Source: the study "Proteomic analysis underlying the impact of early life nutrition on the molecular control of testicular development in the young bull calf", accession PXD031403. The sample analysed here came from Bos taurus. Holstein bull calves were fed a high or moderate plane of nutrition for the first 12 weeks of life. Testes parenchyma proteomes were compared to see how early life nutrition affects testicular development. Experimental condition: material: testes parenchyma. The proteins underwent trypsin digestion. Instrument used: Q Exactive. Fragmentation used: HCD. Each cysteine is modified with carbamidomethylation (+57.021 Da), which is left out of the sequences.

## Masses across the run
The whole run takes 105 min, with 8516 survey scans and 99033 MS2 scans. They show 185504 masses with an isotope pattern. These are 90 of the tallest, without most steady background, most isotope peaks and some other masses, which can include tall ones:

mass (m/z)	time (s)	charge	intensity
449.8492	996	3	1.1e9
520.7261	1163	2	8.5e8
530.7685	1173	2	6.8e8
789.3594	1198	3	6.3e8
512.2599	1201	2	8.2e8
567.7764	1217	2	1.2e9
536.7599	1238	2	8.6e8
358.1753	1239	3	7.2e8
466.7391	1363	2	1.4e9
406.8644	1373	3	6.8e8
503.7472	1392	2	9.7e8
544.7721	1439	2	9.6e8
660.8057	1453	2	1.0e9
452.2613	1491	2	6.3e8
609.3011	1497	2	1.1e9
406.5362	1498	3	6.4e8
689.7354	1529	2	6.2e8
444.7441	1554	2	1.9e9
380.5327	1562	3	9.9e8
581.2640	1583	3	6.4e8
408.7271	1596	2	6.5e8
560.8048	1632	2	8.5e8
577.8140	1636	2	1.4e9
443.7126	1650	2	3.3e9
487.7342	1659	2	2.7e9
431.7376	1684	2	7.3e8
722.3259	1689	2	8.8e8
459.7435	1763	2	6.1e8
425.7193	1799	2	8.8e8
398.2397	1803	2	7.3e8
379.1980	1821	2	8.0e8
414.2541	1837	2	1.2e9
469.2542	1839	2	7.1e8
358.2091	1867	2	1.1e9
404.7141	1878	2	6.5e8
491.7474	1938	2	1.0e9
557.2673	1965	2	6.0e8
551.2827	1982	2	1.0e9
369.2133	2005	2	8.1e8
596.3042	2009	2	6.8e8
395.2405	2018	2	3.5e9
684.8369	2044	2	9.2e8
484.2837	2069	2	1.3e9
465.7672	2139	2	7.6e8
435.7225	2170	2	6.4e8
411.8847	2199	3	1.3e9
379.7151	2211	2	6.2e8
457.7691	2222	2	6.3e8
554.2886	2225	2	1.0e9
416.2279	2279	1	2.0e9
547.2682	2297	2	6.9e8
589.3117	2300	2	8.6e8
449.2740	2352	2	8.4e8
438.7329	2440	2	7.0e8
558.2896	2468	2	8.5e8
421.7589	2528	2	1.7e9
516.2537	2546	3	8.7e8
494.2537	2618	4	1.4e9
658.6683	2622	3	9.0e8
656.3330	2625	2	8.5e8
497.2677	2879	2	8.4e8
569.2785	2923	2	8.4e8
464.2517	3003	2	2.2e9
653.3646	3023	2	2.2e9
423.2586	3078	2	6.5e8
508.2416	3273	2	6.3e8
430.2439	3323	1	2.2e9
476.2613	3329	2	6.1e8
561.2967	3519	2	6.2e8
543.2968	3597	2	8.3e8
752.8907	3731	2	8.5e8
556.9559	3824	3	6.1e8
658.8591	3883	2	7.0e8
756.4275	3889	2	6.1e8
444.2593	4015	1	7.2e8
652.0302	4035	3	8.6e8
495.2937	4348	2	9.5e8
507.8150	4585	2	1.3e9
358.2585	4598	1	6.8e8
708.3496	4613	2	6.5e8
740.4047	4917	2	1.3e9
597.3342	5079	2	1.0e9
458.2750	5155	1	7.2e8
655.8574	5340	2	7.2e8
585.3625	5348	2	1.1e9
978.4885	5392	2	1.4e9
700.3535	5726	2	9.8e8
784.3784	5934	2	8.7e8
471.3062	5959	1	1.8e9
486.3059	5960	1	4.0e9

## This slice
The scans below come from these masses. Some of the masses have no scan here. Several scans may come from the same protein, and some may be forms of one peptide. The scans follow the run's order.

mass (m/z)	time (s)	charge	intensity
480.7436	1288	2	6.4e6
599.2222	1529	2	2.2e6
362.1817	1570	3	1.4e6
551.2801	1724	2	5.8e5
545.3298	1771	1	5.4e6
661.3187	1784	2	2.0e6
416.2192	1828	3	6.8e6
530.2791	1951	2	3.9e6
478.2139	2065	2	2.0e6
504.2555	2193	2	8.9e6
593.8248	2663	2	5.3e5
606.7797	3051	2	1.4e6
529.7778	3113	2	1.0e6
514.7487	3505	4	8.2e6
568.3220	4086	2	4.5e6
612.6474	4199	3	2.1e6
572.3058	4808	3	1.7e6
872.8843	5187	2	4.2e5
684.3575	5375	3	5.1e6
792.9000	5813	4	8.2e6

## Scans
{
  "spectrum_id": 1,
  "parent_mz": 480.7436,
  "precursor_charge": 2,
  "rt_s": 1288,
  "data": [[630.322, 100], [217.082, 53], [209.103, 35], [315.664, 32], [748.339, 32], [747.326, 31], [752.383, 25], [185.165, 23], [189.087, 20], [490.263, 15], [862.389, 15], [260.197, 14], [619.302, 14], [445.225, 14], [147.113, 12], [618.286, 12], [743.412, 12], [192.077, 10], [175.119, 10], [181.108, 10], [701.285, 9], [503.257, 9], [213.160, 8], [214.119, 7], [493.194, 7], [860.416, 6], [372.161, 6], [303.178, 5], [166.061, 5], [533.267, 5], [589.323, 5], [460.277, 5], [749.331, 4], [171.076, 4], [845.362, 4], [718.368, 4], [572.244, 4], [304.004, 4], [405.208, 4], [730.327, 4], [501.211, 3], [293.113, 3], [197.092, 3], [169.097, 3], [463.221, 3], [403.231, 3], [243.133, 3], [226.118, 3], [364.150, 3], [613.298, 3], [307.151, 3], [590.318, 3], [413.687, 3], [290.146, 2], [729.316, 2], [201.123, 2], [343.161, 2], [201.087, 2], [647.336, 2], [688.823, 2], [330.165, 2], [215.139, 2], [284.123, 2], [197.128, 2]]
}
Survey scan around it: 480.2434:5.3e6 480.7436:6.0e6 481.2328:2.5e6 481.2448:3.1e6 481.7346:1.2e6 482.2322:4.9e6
Interpreted peaks:
147.113 → y1 +K
260.197 → y2 +I
460.277 → y4 +AE
589.323 → y5 +E
752.383 → y6 +Y
445.225 → y7²⁺ +H
209.103 → b2 +AH
501.211 → b4 +YE
572.244 → b5 +A
701.285 → b6 +E
181.108 → a2
364.150 → YEA internal
493.194 → YEAE internal
Proposed sequence: AHYEAEIK - very high, 99%
From: Glomulin, FKBP associated protein (GLMN, E1BA27)

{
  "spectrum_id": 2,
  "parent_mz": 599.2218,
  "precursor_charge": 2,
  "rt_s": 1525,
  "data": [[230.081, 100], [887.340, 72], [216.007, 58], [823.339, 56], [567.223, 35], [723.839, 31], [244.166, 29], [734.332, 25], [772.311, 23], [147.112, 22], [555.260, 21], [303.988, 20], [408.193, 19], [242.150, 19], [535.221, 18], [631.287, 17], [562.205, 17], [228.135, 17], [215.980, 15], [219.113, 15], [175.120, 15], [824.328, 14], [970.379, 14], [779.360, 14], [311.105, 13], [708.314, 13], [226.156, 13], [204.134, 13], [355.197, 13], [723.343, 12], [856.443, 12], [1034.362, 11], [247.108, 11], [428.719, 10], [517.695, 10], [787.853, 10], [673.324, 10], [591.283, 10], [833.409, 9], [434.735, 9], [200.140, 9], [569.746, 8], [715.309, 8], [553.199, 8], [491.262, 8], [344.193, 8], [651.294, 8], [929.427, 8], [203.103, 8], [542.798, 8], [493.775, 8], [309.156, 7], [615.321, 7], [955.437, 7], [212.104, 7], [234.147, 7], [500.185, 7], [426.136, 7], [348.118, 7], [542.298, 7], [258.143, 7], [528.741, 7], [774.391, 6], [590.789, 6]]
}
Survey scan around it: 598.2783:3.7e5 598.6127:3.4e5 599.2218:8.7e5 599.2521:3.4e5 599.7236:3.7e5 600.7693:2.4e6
Interpreted peaks:
147.112 → y1 +K
204.134 → y2 +G
408.193 → y4 +GM[Oxidation]
555.260 → y5 +F
772.311 → y7 +GC
887.340 → y8 +D
1034.362 → y9 +M[Oxidation]
517.695 → y9²⁺
311.105 → b2 +YM[Oxidation]
426.136 → b3 +D
344.193 → y4-CH4SO
491.262 → y5-CH4SO
651.294 → y6-CH4SO
708.314 → y7-CH4SO
823.339 → y8-CH4SO
970.379 → y9-CH4SO
247.108 → b2-CH4SO
567.223 → precursor-CH4SO²⁺
Proposed sequence: YM[Oxidation]DGCFGM[Oxidation]GK - very high, 99%
From: Amine oxidase [copper-containing] 3 (AOC3, Q9TTK6)

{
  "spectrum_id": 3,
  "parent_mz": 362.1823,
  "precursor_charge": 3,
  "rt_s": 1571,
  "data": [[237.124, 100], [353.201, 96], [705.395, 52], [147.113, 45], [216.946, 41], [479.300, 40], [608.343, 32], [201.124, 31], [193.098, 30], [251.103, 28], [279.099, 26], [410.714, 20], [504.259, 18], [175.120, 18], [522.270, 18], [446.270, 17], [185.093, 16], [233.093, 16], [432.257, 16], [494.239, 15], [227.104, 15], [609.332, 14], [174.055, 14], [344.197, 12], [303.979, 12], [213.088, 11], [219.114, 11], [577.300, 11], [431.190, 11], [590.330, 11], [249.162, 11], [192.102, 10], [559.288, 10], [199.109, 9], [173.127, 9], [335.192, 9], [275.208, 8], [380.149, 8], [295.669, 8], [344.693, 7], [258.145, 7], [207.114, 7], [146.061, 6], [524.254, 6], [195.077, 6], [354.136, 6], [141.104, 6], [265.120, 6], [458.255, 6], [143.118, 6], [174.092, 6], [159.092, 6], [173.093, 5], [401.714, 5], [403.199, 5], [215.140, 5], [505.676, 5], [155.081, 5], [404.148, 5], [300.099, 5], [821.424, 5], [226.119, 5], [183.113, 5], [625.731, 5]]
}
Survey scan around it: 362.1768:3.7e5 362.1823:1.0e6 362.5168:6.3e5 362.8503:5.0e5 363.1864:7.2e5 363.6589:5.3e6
Interpreted peaks:
147.113 → y1 +K
275.208 → y2 +K
479.300 → y4 +GF
608.343 → y5 +E
705.395 → y6 +P
353.201 → y6²⁺
410.714 → y7²⁺ +D
265.120 → b2 +TY
380.149 → b3 +D
590.330 → y5-H2O
295.669 → y5-H2O²⁺
344.197 → y6-H2O²⁺
401.714 → y7-H2O²⁺
237.124 → a2
185.093 → DP-CO internal
199.109 → PE-CO internal
213.088 → DP internal
227.104 → PE internal
251.103 → YD-CO internal
279.099 → YD internal
559.288 → PEGFK internal
Proposed sequence: TYDPEGFKK - very high, 99%
From: Diphosphoinositol polyphosphate phosphohydrolase 3-beta (NUDT11, Q58CW0)

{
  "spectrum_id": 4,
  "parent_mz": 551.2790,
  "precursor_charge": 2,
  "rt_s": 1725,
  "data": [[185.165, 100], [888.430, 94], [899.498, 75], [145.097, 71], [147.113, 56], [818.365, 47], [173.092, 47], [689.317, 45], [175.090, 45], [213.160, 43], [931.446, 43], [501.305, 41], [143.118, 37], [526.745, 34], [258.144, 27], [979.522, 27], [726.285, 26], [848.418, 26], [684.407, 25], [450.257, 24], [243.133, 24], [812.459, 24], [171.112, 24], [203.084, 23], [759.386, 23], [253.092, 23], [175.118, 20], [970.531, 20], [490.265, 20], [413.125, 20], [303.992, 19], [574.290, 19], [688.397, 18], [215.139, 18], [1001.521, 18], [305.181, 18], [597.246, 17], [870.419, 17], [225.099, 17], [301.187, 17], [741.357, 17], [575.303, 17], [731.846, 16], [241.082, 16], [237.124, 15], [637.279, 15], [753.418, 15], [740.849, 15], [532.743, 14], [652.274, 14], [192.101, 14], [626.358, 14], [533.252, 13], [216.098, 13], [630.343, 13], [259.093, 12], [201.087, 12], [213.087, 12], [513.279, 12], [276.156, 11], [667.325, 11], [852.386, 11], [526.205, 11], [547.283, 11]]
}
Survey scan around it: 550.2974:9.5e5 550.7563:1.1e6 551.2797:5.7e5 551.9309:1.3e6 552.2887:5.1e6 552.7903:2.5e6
Interpreted peaks:
175.118 → y1 +R
574.290 → y5
689.317 → y6 +D
818.365 → y7 +E
931.446 → y8 +L
171.112 → b2 +AV
143.118 → a2
Proposed sequence: AVLEDAEAQR - high, 90%
From: Cytoplasmic 60S subunit biogenesis factor ZNF622 (ZNF622, F1N194)

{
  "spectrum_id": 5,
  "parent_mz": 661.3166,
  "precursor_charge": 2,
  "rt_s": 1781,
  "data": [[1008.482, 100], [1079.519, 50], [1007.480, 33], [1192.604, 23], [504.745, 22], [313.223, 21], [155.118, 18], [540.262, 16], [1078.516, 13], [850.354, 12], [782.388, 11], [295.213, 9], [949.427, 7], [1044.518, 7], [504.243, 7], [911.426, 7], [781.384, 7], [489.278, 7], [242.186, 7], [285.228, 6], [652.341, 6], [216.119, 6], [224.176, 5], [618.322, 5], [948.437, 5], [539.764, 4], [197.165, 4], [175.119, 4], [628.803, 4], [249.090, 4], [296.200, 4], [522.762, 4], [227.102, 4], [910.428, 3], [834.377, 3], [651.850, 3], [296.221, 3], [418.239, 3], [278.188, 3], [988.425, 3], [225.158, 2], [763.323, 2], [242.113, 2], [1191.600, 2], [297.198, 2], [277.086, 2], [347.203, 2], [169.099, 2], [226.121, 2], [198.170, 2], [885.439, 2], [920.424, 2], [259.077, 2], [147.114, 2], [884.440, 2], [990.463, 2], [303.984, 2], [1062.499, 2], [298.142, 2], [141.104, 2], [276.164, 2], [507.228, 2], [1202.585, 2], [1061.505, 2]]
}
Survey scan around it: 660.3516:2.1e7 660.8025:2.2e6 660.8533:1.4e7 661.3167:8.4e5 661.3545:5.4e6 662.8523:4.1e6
Interpreted peaks:
175.119 → y1 +R
763.323 → y7
850.354 → y8 +S
949.427 → y9 +V
1062.499 → y10 +L
242.113 → b3-H2O
Proposed sequence: ASTLVSAEESGDR - high, 90%
From: Transmembrane protein 41A (TMEM41A, Q08D99)
Likely interfering peptide: KLAPEYEAAATR (2+), giving b2 242.186, y2 276.164, b3 313.223, y3 347.203, y4 418.239, y5 489.278, y6 618.322, y7 781.384, y8 910.428, y9 1007.480, y10 1078.516, y11 1191.600

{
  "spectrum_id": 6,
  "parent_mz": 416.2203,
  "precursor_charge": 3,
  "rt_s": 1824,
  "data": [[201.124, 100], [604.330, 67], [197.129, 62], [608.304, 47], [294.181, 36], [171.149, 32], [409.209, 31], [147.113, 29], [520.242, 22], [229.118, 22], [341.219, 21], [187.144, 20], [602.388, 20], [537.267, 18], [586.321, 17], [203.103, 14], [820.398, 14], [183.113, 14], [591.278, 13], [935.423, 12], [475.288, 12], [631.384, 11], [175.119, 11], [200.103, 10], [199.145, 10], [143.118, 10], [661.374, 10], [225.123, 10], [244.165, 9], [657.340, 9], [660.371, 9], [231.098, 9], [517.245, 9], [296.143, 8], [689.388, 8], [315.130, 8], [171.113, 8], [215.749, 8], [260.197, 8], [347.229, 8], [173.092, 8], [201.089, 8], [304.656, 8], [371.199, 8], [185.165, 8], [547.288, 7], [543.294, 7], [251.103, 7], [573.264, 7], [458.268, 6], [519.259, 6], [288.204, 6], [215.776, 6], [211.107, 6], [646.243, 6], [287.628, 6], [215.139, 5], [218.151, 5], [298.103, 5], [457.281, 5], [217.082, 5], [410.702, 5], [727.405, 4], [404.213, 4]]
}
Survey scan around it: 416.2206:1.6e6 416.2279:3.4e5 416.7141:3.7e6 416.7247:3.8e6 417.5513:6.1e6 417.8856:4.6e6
Interpreted peaks:
147.113 → y1 +K
543.294 → y5
657.340 → y6 +N
820.398 → y7 +Y
410.702 → y7²⁺
935.423 → y8 +D
199.145 → b2 +VV
171.149 → a2
Proposed sequence: VVLDYNTAHSK - high, 90%
From: E3 ubiquitin/ISG15 ligase TRIM25 (TRIM25, A6QLA8)

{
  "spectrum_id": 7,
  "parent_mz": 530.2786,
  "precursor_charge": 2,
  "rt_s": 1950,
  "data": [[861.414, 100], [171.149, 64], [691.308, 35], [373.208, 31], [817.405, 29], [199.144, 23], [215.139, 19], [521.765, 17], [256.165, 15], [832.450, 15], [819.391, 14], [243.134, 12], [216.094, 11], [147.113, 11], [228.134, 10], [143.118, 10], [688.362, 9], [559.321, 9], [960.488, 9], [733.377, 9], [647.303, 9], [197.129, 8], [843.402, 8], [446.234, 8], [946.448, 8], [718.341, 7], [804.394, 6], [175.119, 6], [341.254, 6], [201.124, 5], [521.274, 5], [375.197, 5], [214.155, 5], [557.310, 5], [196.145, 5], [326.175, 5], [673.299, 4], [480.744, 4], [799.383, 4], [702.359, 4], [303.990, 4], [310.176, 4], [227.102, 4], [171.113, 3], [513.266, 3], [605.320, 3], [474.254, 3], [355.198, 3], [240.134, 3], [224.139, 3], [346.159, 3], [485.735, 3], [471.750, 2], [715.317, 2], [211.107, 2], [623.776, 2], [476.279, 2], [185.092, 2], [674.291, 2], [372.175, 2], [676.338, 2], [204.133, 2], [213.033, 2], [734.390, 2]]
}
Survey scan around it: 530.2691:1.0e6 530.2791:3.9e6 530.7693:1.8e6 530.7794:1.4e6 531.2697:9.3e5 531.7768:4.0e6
Interpreted peaks:
147.113 → y1 +K
373.208 → y3 +PE
474.254 → y4 +T
691.308 → y6 +CG
346.159 → y6²⁺
804.394 → y7 +I
861.414 → y8 +G
960.488 → y9 +V
480.744 → y9²⁺
199.144 → b2 +VV
256.165 → b3 +G
355.198 → y3-H2O
513.266 → y5-H2O
673.299 → y6-H2O
843.402 → y8-H2O
171.149 → a2
521.274 → precursor-H2O²⁺
521.765 → precursor-NH3²⁺
143.118 → GI-CO internal
171.113 → GI internal
227.102 → PE internal
Proposed sequence: VVGICGTPEK - very high, 99%
From: Prostaglandin reductase 2 (PTGR2, Q32L99)

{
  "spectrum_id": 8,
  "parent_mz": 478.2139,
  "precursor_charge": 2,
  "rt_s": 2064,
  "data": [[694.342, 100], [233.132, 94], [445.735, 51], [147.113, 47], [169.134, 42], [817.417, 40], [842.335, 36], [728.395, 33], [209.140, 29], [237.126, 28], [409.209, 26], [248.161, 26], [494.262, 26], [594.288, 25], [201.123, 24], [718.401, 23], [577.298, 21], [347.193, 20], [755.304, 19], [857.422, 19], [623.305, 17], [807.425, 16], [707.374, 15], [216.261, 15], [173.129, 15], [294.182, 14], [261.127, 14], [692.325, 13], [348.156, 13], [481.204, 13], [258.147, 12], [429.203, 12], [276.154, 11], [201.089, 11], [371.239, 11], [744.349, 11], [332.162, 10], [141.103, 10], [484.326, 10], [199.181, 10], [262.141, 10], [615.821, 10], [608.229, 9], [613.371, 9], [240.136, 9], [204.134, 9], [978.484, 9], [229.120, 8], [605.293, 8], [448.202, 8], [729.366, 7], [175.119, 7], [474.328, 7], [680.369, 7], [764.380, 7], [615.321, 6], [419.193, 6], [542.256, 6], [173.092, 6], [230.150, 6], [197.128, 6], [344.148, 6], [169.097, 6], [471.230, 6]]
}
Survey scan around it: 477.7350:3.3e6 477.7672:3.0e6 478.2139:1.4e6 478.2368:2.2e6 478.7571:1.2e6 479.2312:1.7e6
Interpreted peaks:
147.113 → y1 +K
262.141 → y2 +D
448.202 → y4 +AD
608.229 → y5 +C
755.304 → y6 +F
842.335 → y7 +S
201.123 → b2 +IS
173.129 → a2
Proposed sequence: ISFCADDK - high, 90%
From: PTB domain-containing engulfment adapter protein 1 (A0AAA9TVE3)
Likely interfering peptide: HVEDLLTK (2+), giving y2 248.161, y4 474.328, b4 481.204, b5 594.288, b6 707.374, y6 718.401

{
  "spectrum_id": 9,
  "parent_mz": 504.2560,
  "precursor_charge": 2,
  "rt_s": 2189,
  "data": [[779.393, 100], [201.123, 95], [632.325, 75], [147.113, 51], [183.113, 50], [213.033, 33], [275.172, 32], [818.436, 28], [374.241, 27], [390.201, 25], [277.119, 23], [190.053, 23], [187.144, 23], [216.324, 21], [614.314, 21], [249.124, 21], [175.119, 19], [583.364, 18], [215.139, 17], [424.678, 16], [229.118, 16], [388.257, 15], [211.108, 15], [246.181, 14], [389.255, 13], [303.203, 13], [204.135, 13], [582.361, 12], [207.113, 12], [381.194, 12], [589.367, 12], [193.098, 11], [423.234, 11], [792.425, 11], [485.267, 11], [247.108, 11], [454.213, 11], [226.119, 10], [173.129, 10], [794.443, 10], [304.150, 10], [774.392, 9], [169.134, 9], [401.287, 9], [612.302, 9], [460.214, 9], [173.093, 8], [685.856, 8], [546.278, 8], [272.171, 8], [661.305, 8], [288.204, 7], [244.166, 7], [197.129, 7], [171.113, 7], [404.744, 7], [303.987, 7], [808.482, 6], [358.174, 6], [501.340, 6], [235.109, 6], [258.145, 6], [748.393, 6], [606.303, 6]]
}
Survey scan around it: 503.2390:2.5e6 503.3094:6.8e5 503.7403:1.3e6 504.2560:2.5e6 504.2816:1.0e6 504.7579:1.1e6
Interpreted peaks:
147.113 → y1 +K
246.181 → y2 +V
303.203 → y3 +G
374.241 → y4 +A
632.325 → y6 +EE
779.393 → y7 +F
390.201 → y7²⁺
229.118 → b2 +EV
485.267 → y5-H2O
614.314 → y6-H2O
381.194 → y7-H2O²⁺
211.108 → b2-H2O
358.174 → b3-H2O
201.123 → a2
249.124 → FE-CO internal
277.119 → FE internal
Proposed sequence: EVFEEAGVK - very high, 99%
From: Diphosphoinositol polyphosphate phosphohydrolase 3-beta (NUDT11, Q58CW0)

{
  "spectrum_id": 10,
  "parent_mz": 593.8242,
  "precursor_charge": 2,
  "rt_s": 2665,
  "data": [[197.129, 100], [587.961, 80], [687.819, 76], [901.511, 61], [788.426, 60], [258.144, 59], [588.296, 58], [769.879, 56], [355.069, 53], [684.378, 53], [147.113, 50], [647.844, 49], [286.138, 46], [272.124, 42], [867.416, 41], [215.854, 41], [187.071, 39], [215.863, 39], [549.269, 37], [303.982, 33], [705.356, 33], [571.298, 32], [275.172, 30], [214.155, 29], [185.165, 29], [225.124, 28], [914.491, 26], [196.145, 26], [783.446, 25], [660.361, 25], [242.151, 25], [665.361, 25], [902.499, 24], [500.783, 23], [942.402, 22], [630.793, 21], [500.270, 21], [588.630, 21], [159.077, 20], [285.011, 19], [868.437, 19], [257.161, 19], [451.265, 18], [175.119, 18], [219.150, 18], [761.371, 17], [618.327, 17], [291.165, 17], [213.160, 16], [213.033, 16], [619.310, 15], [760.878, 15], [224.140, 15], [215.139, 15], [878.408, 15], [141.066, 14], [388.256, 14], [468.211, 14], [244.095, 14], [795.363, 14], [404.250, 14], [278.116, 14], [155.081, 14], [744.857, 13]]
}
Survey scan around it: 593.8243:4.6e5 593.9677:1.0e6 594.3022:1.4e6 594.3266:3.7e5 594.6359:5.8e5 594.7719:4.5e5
Interpreted peaks:
147.113 → y1 +K
660.361 → y5
788.426 → y6 +Q
901.511 → y7 +I
187.071 → b2 +DA
286.138 → b3 +V
867.416 → b8-NH3
159.077 → a2
258.144 → a3
Proposed sequence: DAVIQDLERK - very high, 99%
From: Palladin, cytoskeletal associated protein (PALLD, A0A3Q1MYK9)

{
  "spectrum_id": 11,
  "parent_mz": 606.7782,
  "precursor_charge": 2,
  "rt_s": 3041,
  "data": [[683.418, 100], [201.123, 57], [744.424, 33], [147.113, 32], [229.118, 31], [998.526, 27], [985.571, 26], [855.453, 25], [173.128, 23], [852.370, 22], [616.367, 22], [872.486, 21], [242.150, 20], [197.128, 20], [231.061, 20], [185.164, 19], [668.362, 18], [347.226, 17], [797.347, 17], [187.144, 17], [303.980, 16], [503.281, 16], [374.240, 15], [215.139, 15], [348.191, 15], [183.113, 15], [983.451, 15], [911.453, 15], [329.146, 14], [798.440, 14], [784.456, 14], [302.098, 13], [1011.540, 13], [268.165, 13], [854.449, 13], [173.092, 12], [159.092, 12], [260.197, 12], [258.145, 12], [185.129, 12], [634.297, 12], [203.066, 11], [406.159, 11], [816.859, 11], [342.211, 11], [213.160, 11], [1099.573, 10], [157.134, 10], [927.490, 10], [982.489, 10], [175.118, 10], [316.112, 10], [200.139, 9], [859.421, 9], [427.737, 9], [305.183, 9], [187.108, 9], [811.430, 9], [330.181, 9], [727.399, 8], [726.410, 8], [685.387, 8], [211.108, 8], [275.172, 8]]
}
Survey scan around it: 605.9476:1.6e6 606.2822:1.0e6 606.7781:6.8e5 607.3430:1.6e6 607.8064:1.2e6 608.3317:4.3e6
Interpreted peaks:
147.113 → y1 +K
305.183 → y3 +SA
668.362 → y6 +YTV
854.449 → y7 +W
911.453 → y8 +G
982.489 → y9 +A
231.061 → b2 +DD
302.098 → b3 +A
200.139 → y2-H2O
201.123 → y2-NH3
203.066 → a2
159.092 → immonium W
Proposed sequence: DDAGWYTVSAK - very high, 99%
From: Palladin, cytoskeletal associated protein (PALLD, A0A3Q1MYK9)

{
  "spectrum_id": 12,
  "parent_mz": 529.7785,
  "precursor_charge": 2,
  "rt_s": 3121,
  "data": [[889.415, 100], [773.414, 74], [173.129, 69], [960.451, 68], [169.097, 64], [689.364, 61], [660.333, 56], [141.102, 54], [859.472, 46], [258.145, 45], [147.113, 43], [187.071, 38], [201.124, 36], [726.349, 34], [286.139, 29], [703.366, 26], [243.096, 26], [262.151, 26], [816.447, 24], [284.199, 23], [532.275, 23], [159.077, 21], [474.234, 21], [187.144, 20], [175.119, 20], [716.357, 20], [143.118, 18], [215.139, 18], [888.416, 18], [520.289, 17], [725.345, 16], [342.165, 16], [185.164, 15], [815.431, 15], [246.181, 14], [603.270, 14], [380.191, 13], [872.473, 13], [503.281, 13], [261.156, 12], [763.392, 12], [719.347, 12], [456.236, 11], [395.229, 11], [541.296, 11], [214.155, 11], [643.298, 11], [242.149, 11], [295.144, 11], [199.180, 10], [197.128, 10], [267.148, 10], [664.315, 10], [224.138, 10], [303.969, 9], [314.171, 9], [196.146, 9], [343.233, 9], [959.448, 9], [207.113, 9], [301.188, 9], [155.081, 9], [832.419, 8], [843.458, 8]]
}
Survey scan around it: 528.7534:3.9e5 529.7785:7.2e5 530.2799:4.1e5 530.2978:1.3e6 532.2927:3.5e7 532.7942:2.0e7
Relative to scan 10, the neutral mass is about 128.09 Da lighter. Shared peaks include scan 10's b2 and b3. Moved by the same mass: that scan's y5 to 532.275 (y4 here), y6 to 660.333 (y5 here), y7 to 773.414 (y6 here).
Interpreted peaks:
175.119 → y1 +R
532.275 → y4 +DLE
660.333 → y5 +Q
773.414 → y6 +I
872.473 → y7 +V
187.071 → b2 +DA
286.139 → b3 +V
643.298 → y5-NH3
159.077 → a2
258.145 → a3
284.199 → AVI internal
Proposed sequence: DAVIQDLER - very high, 99%
From: Palladin, cytoskeletal associated protein (PALLD, A0A3Q1MYK9)

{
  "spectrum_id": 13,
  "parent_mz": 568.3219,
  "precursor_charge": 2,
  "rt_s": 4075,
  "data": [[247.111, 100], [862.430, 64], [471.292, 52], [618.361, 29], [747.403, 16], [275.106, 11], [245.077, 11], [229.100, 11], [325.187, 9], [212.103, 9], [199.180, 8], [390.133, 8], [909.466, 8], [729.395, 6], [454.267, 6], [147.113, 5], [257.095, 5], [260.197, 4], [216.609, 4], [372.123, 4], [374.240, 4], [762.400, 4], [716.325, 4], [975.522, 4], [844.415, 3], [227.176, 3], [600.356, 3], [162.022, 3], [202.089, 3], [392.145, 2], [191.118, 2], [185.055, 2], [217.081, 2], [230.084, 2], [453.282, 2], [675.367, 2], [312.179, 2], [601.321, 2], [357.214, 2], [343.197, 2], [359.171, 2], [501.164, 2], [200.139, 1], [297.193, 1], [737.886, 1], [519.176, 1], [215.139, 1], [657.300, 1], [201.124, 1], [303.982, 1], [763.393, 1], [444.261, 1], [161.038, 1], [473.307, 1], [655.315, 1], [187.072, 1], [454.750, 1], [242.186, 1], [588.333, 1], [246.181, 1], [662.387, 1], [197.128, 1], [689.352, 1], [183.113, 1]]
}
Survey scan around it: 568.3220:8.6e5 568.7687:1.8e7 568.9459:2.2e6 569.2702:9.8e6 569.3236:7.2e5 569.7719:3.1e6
Interpreted peaks:
147.113 → y1 +K
246.181 → y2 +V
473.307 → y5 +GGI
588.333 → y6 +N[Deamidated]
675.367 → y7 +S
762.400 → y8 +S
909.466 → y9 +F
227.176 → b2 +IL
374.240 → b3 +F
199.180 → a2
Proposed sequence: ILFSSN[Deamidated]GGIVK - high, 85% or anything else - very low, 15%
From: Polypyrimidine tract-binding protein 1 (PTBP1, Q8WN55)

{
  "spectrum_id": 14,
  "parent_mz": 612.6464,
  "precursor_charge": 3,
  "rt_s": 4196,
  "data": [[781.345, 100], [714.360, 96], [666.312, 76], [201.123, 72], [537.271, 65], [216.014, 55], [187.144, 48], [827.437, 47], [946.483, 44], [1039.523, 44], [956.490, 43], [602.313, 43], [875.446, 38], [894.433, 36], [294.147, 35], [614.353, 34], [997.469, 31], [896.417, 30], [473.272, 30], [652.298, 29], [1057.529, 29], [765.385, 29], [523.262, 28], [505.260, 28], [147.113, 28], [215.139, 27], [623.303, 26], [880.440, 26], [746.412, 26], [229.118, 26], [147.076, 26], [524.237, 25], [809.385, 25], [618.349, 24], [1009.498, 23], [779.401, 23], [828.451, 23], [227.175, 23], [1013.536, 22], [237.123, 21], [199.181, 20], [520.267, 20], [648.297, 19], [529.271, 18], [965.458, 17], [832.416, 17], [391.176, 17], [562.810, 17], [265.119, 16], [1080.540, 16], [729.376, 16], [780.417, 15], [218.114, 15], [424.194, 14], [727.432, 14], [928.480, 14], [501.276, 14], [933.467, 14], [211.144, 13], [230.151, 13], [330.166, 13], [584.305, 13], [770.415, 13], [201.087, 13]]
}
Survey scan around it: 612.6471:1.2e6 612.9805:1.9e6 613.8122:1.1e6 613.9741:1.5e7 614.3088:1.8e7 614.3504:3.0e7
Interpreted peaks:
147.113 → y1 +K
294.147 → y2 +M[Oxidation]
537.271 → y5 +GSV
666.312 → y6 +E
779.401 → y7 +I
880.440 → y8 +T
1009.498 → y9 +E
215.139 → b2 +TI
714.360 → b6
827.437 → b7 +I
956.490 → b8 +E
1057.529 → b9 +T
529.271 → b9²⁺
230.151 → y2-CH4SO
473.272 → y5-CH4SO
602.313 → y6-CH4SO
648.297 → y6-H2O
1039.523 → b9-H2O
520.267 → b9-H2O²⁺
187.144 → a2
Proposed sequence: TIRPMDIETIEGSVM[Oxidation]K - very high, 99%
From: Pyruvate dehydrogenase E1 component subunit beta, mitochondrial (PDHB, P11966)
Likely interfering peptide: DLTSWVTEM[Oxidation]K (2+), giving b2 229.118, b3 330.166, y4 524.237, y5 623.303, y6 809.385, y7 896.417, y8 997.469

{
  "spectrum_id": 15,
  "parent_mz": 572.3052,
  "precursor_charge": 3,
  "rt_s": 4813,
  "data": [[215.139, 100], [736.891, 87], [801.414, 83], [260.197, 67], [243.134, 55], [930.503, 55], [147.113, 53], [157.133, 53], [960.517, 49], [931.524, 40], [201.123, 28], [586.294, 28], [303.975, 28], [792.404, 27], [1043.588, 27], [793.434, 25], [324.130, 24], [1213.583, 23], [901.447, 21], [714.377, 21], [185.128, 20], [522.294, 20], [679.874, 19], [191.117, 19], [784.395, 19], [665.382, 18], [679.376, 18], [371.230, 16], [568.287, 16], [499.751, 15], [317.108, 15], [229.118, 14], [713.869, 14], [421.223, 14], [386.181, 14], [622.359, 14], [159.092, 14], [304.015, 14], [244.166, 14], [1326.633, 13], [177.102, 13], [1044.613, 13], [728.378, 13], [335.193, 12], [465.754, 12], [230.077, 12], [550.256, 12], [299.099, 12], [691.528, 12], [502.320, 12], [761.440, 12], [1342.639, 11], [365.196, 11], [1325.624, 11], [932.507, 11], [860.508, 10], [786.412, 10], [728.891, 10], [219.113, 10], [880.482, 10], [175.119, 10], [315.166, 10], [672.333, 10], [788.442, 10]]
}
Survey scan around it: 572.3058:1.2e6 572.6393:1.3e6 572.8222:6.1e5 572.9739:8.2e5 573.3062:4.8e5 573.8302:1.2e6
Interpreted peaks:
147.113 → y1 +K
260.197 → y2 +I
502.320 → y4 +LE
665.382 → y5 +Y
793.434 → y6 +Q
930.503 → y7 +H
465.754 → y7²⁺
1043.588 → y8 +L
522.294 → y8²⁺
622.359 → y10²⁺ +SL
679.376 → y11²⁺ +N
736.891 → y12²⁺ +D
801.414 → y13²⁺ +E
243.134 → b2 +IE
1213.583 → b10
371.230 → y3-H2O
728.378 → y12-NH3²⁺
792.404 → y13-H2O²⁺
215.139 → a2
201.123 → SL internal
230.077 → DN internal
299.099 → DNS-H2O internal
315.166 → NSL internal
317.108 → DNS internal
679.874 → y11²⁺+i
Proposed sequence: IEDNSLLHQYLEIK - very high, 99%
From: Glomulin, FKBP associated protein (GLMN, E1BA27)

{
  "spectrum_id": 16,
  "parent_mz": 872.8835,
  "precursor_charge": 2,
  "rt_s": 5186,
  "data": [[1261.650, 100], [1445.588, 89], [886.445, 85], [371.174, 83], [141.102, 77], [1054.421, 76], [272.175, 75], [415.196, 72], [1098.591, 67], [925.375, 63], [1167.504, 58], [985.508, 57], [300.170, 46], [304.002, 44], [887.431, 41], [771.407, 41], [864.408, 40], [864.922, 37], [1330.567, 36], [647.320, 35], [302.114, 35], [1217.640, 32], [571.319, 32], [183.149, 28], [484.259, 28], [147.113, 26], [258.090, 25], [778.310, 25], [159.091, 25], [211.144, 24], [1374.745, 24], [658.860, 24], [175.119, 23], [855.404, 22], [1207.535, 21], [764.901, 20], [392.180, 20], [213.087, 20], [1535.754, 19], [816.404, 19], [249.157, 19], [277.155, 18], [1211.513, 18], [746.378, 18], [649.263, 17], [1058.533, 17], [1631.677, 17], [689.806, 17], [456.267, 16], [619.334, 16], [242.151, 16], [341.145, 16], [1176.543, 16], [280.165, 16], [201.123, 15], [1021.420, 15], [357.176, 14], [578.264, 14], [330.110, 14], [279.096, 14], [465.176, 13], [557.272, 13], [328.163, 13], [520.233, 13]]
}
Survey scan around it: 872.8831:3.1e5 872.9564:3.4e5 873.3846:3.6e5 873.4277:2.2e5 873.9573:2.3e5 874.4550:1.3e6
Interpreted peaks:
147.113 → y1 +K
649.263 → y5
778.310 → y6 +E
925.375 → y7 +F
1054.421 → y8 +E
1167.504 → y9 +L
1330.567 → y10 +Y
1445.588 → y11 +D
1631.677 → y12 +W
300.170 → b2 +IW
415.196 → b3 +D
578.264 → b4 +Y
1207.535 → b9-H2O
272.175 → a2
392.180 → DYL internal
465.176 → WDY internal
159.091 → immonium W
Proposed sequence: IWDYLEFEEEEDK - very high, 99%
From: Glomulin, FKBP associated protein (GLMN, E1BA27)
Likely interfering peptide: LPCIYLVDSGGANLPR (2+), giving y1 175.119, b2 211.144, b3 371.174, b4 484.259, b5 647.320, y8 771.407, y10 985.508, y11 1098.591, y12 1261.650, y13 1374.745

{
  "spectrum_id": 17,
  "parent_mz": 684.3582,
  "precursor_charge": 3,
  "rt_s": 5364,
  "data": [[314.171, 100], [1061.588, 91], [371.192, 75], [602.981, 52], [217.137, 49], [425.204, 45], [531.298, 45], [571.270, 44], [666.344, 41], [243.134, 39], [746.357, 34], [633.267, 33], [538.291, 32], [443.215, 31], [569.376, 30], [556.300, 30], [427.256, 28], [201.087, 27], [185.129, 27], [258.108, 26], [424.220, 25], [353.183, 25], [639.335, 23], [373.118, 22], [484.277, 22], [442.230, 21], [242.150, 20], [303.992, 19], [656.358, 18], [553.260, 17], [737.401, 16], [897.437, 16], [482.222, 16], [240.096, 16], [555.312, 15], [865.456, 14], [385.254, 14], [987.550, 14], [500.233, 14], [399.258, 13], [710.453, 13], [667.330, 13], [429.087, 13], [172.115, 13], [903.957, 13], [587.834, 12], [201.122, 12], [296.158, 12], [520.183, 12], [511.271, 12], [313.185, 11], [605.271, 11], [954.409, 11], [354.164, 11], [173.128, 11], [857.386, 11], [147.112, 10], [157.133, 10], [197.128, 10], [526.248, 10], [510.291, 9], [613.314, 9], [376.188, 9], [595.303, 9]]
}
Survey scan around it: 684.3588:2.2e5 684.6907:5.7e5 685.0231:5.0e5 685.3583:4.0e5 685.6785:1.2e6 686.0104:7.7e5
Interpreted peaks:
385.254 → y3 +PIR
737.401 → y6 +SQH
865.456 → y7 +Q
1061.588 → y9 +PV
531.298 → y9²⁺
587.834 → y10²⁺ +I
903.957 → y15²⁺
602.981 → y15³⁺
424.220 → y7-H2O²⁺
217.137 → a2
Proposed sequence: MIPCDFLIPVQSQHPIR - high, 90%
From: Glucose-6-phosphate isomerase (GPI, Q3ZBD7)

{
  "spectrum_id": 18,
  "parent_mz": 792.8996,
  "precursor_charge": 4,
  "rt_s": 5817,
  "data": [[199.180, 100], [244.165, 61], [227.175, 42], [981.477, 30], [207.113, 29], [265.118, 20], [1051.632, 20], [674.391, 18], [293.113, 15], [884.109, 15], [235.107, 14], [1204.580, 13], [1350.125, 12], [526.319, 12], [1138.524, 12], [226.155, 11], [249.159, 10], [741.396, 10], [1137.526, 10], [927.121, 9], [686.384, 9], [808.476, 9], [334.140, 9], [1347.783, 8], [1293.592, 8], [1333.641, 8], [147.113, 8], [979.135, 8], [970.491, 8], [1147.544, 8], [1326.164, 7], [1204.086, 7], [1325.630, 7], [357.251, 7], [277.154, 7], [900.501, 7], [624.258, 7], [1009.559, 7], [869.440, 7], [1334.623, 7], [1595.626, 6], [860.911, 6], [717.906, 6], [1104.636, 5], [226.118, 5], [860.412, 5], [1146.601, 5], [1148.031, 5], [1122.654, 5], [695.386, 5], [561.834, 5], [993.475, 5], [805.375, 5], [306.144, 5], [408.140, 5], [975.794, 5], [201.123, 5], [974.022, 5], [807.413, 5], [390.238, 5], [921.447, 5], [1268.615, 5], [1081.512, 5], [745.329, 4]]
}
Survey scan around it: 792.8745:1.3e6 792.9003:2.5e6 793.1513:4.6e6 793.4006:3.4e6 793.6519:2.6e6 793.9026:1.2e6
Interpreted peaks:
147.113 → y1 +K
244.165 → y2 +P
357.251 → y3 +I
1051.632 → y9
526.319 → y9²⁺
1122.654 → y10 +A
561.834 → y10²⁺
1347.783 → y12 +PQ
674.391 → y12²⁺
717.906 → y13²⁺ +S
900.501 → y16²⁺ +HDI
974.022 → y17²⁺ +F
1009.559 → y18²⁺ +A
807.413 → y21³⁺ +Q[Deamidated]CL
1325.630 → y23²⁺ +DD
884.109 → y23³⁺
927.121 → y24³⁺ +E
981.477 → y25³⁺ +Y
227.175 → b2 +II
390.238 → b3 +Y
975.794 → b25³⁺
226.155 → y2-H2O
1104.636 → y10-H2O
745.329 → b12-NH3²⁺
199.180 → a2
201.123 → IS internal
226.118 → PQ internal
249.159 → IY-CO internal
265.118 → YE-CO internal
277.154 → IY internal
293.113 → YE internal
408.140 → YED internal
695.386 → PTHFLV internal
Proposed sequence: IIYEDDQ[Deamidated]CLAFHDISPQAPTHFLVIPK - low, 60% or IIYEDDQCLAFHDISPQAPTHFLVIPK selected as M+1 - very low, 30%
From: Adenosine 5'-monophosphoramidase HINT1 (HINT1, P62958)

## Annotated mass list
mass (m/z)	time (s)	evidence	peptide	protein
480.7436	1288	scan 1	AHYEAEIK	GLMN
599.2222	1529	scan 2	YM[Oxidation]DGCFGM[Oxidation]GK	AOC3
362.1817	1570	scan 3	TYDPEGFKK	NUDT11
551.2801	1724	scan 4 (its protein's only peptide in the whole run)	AVLEDAEAQR	ZNF622 (rests on one peptide)
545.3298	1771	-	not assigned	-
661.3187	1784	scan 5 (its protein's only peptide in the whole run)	ASTLVSAEESGDR	TMEM41A (rests on one peptide)
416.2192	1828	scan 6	VVLDYNTAHSK	TRIM25
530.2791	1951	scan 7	VVGICGTPEK	PTGR2
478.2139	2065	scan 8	ISFCADDK	PTB domain-containing engulfment adapter protein 1 (A0AAA9TVE3)
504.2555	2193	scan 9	EVFEEAGVK	NUDT11
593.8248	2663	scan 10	DAVIQDLERK	PALLD
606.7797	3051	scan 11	DDAGWYTVSAK	PALLD
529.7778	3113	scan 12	DAVIQDLER	PALLD
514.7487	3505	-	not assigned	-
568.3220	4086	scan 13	ILFSSN[Deamidated]GGIVK	PTBP1
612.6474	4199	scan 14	TIRPMDIETIEGSVM[Oxidation]K	PDHB
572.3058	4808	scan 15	IEDNSLLHQYLEIK	GLMN
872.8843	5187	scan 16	IWDYLEFEEEEDK	GLMN
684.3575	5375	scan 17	MIPCDFLIPVQSQHPIR	GPI
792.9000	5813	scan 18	IIYEDDQ[Deamidated]CLAFHDISPQAPTHFLVIPK (uncertain)	HINT1

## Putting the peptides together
- Scans 1, 15 and 16: 3 peptides of Glomulin, FKBP associated protein (GLMN, E1BA27). These scans cover residues 269-281, 347-360 and 518-525 of its 592 residues.
- Scans 3 and 9: 2 peptides of Diphosphoinositol polyphosphate phosphohydrolase 3-beta (NUDT11, Q58CW0). These scans cover residues 10-18 and 65-73 of its 164 residues.
- Scans 10, 11 and 12: 3 peptides of Palladin, cytoskeletal associated protein (PALLD, A0A3Q1MYK9). These scans cover residues 857-866 and 1273-1283 of its 1302 residues.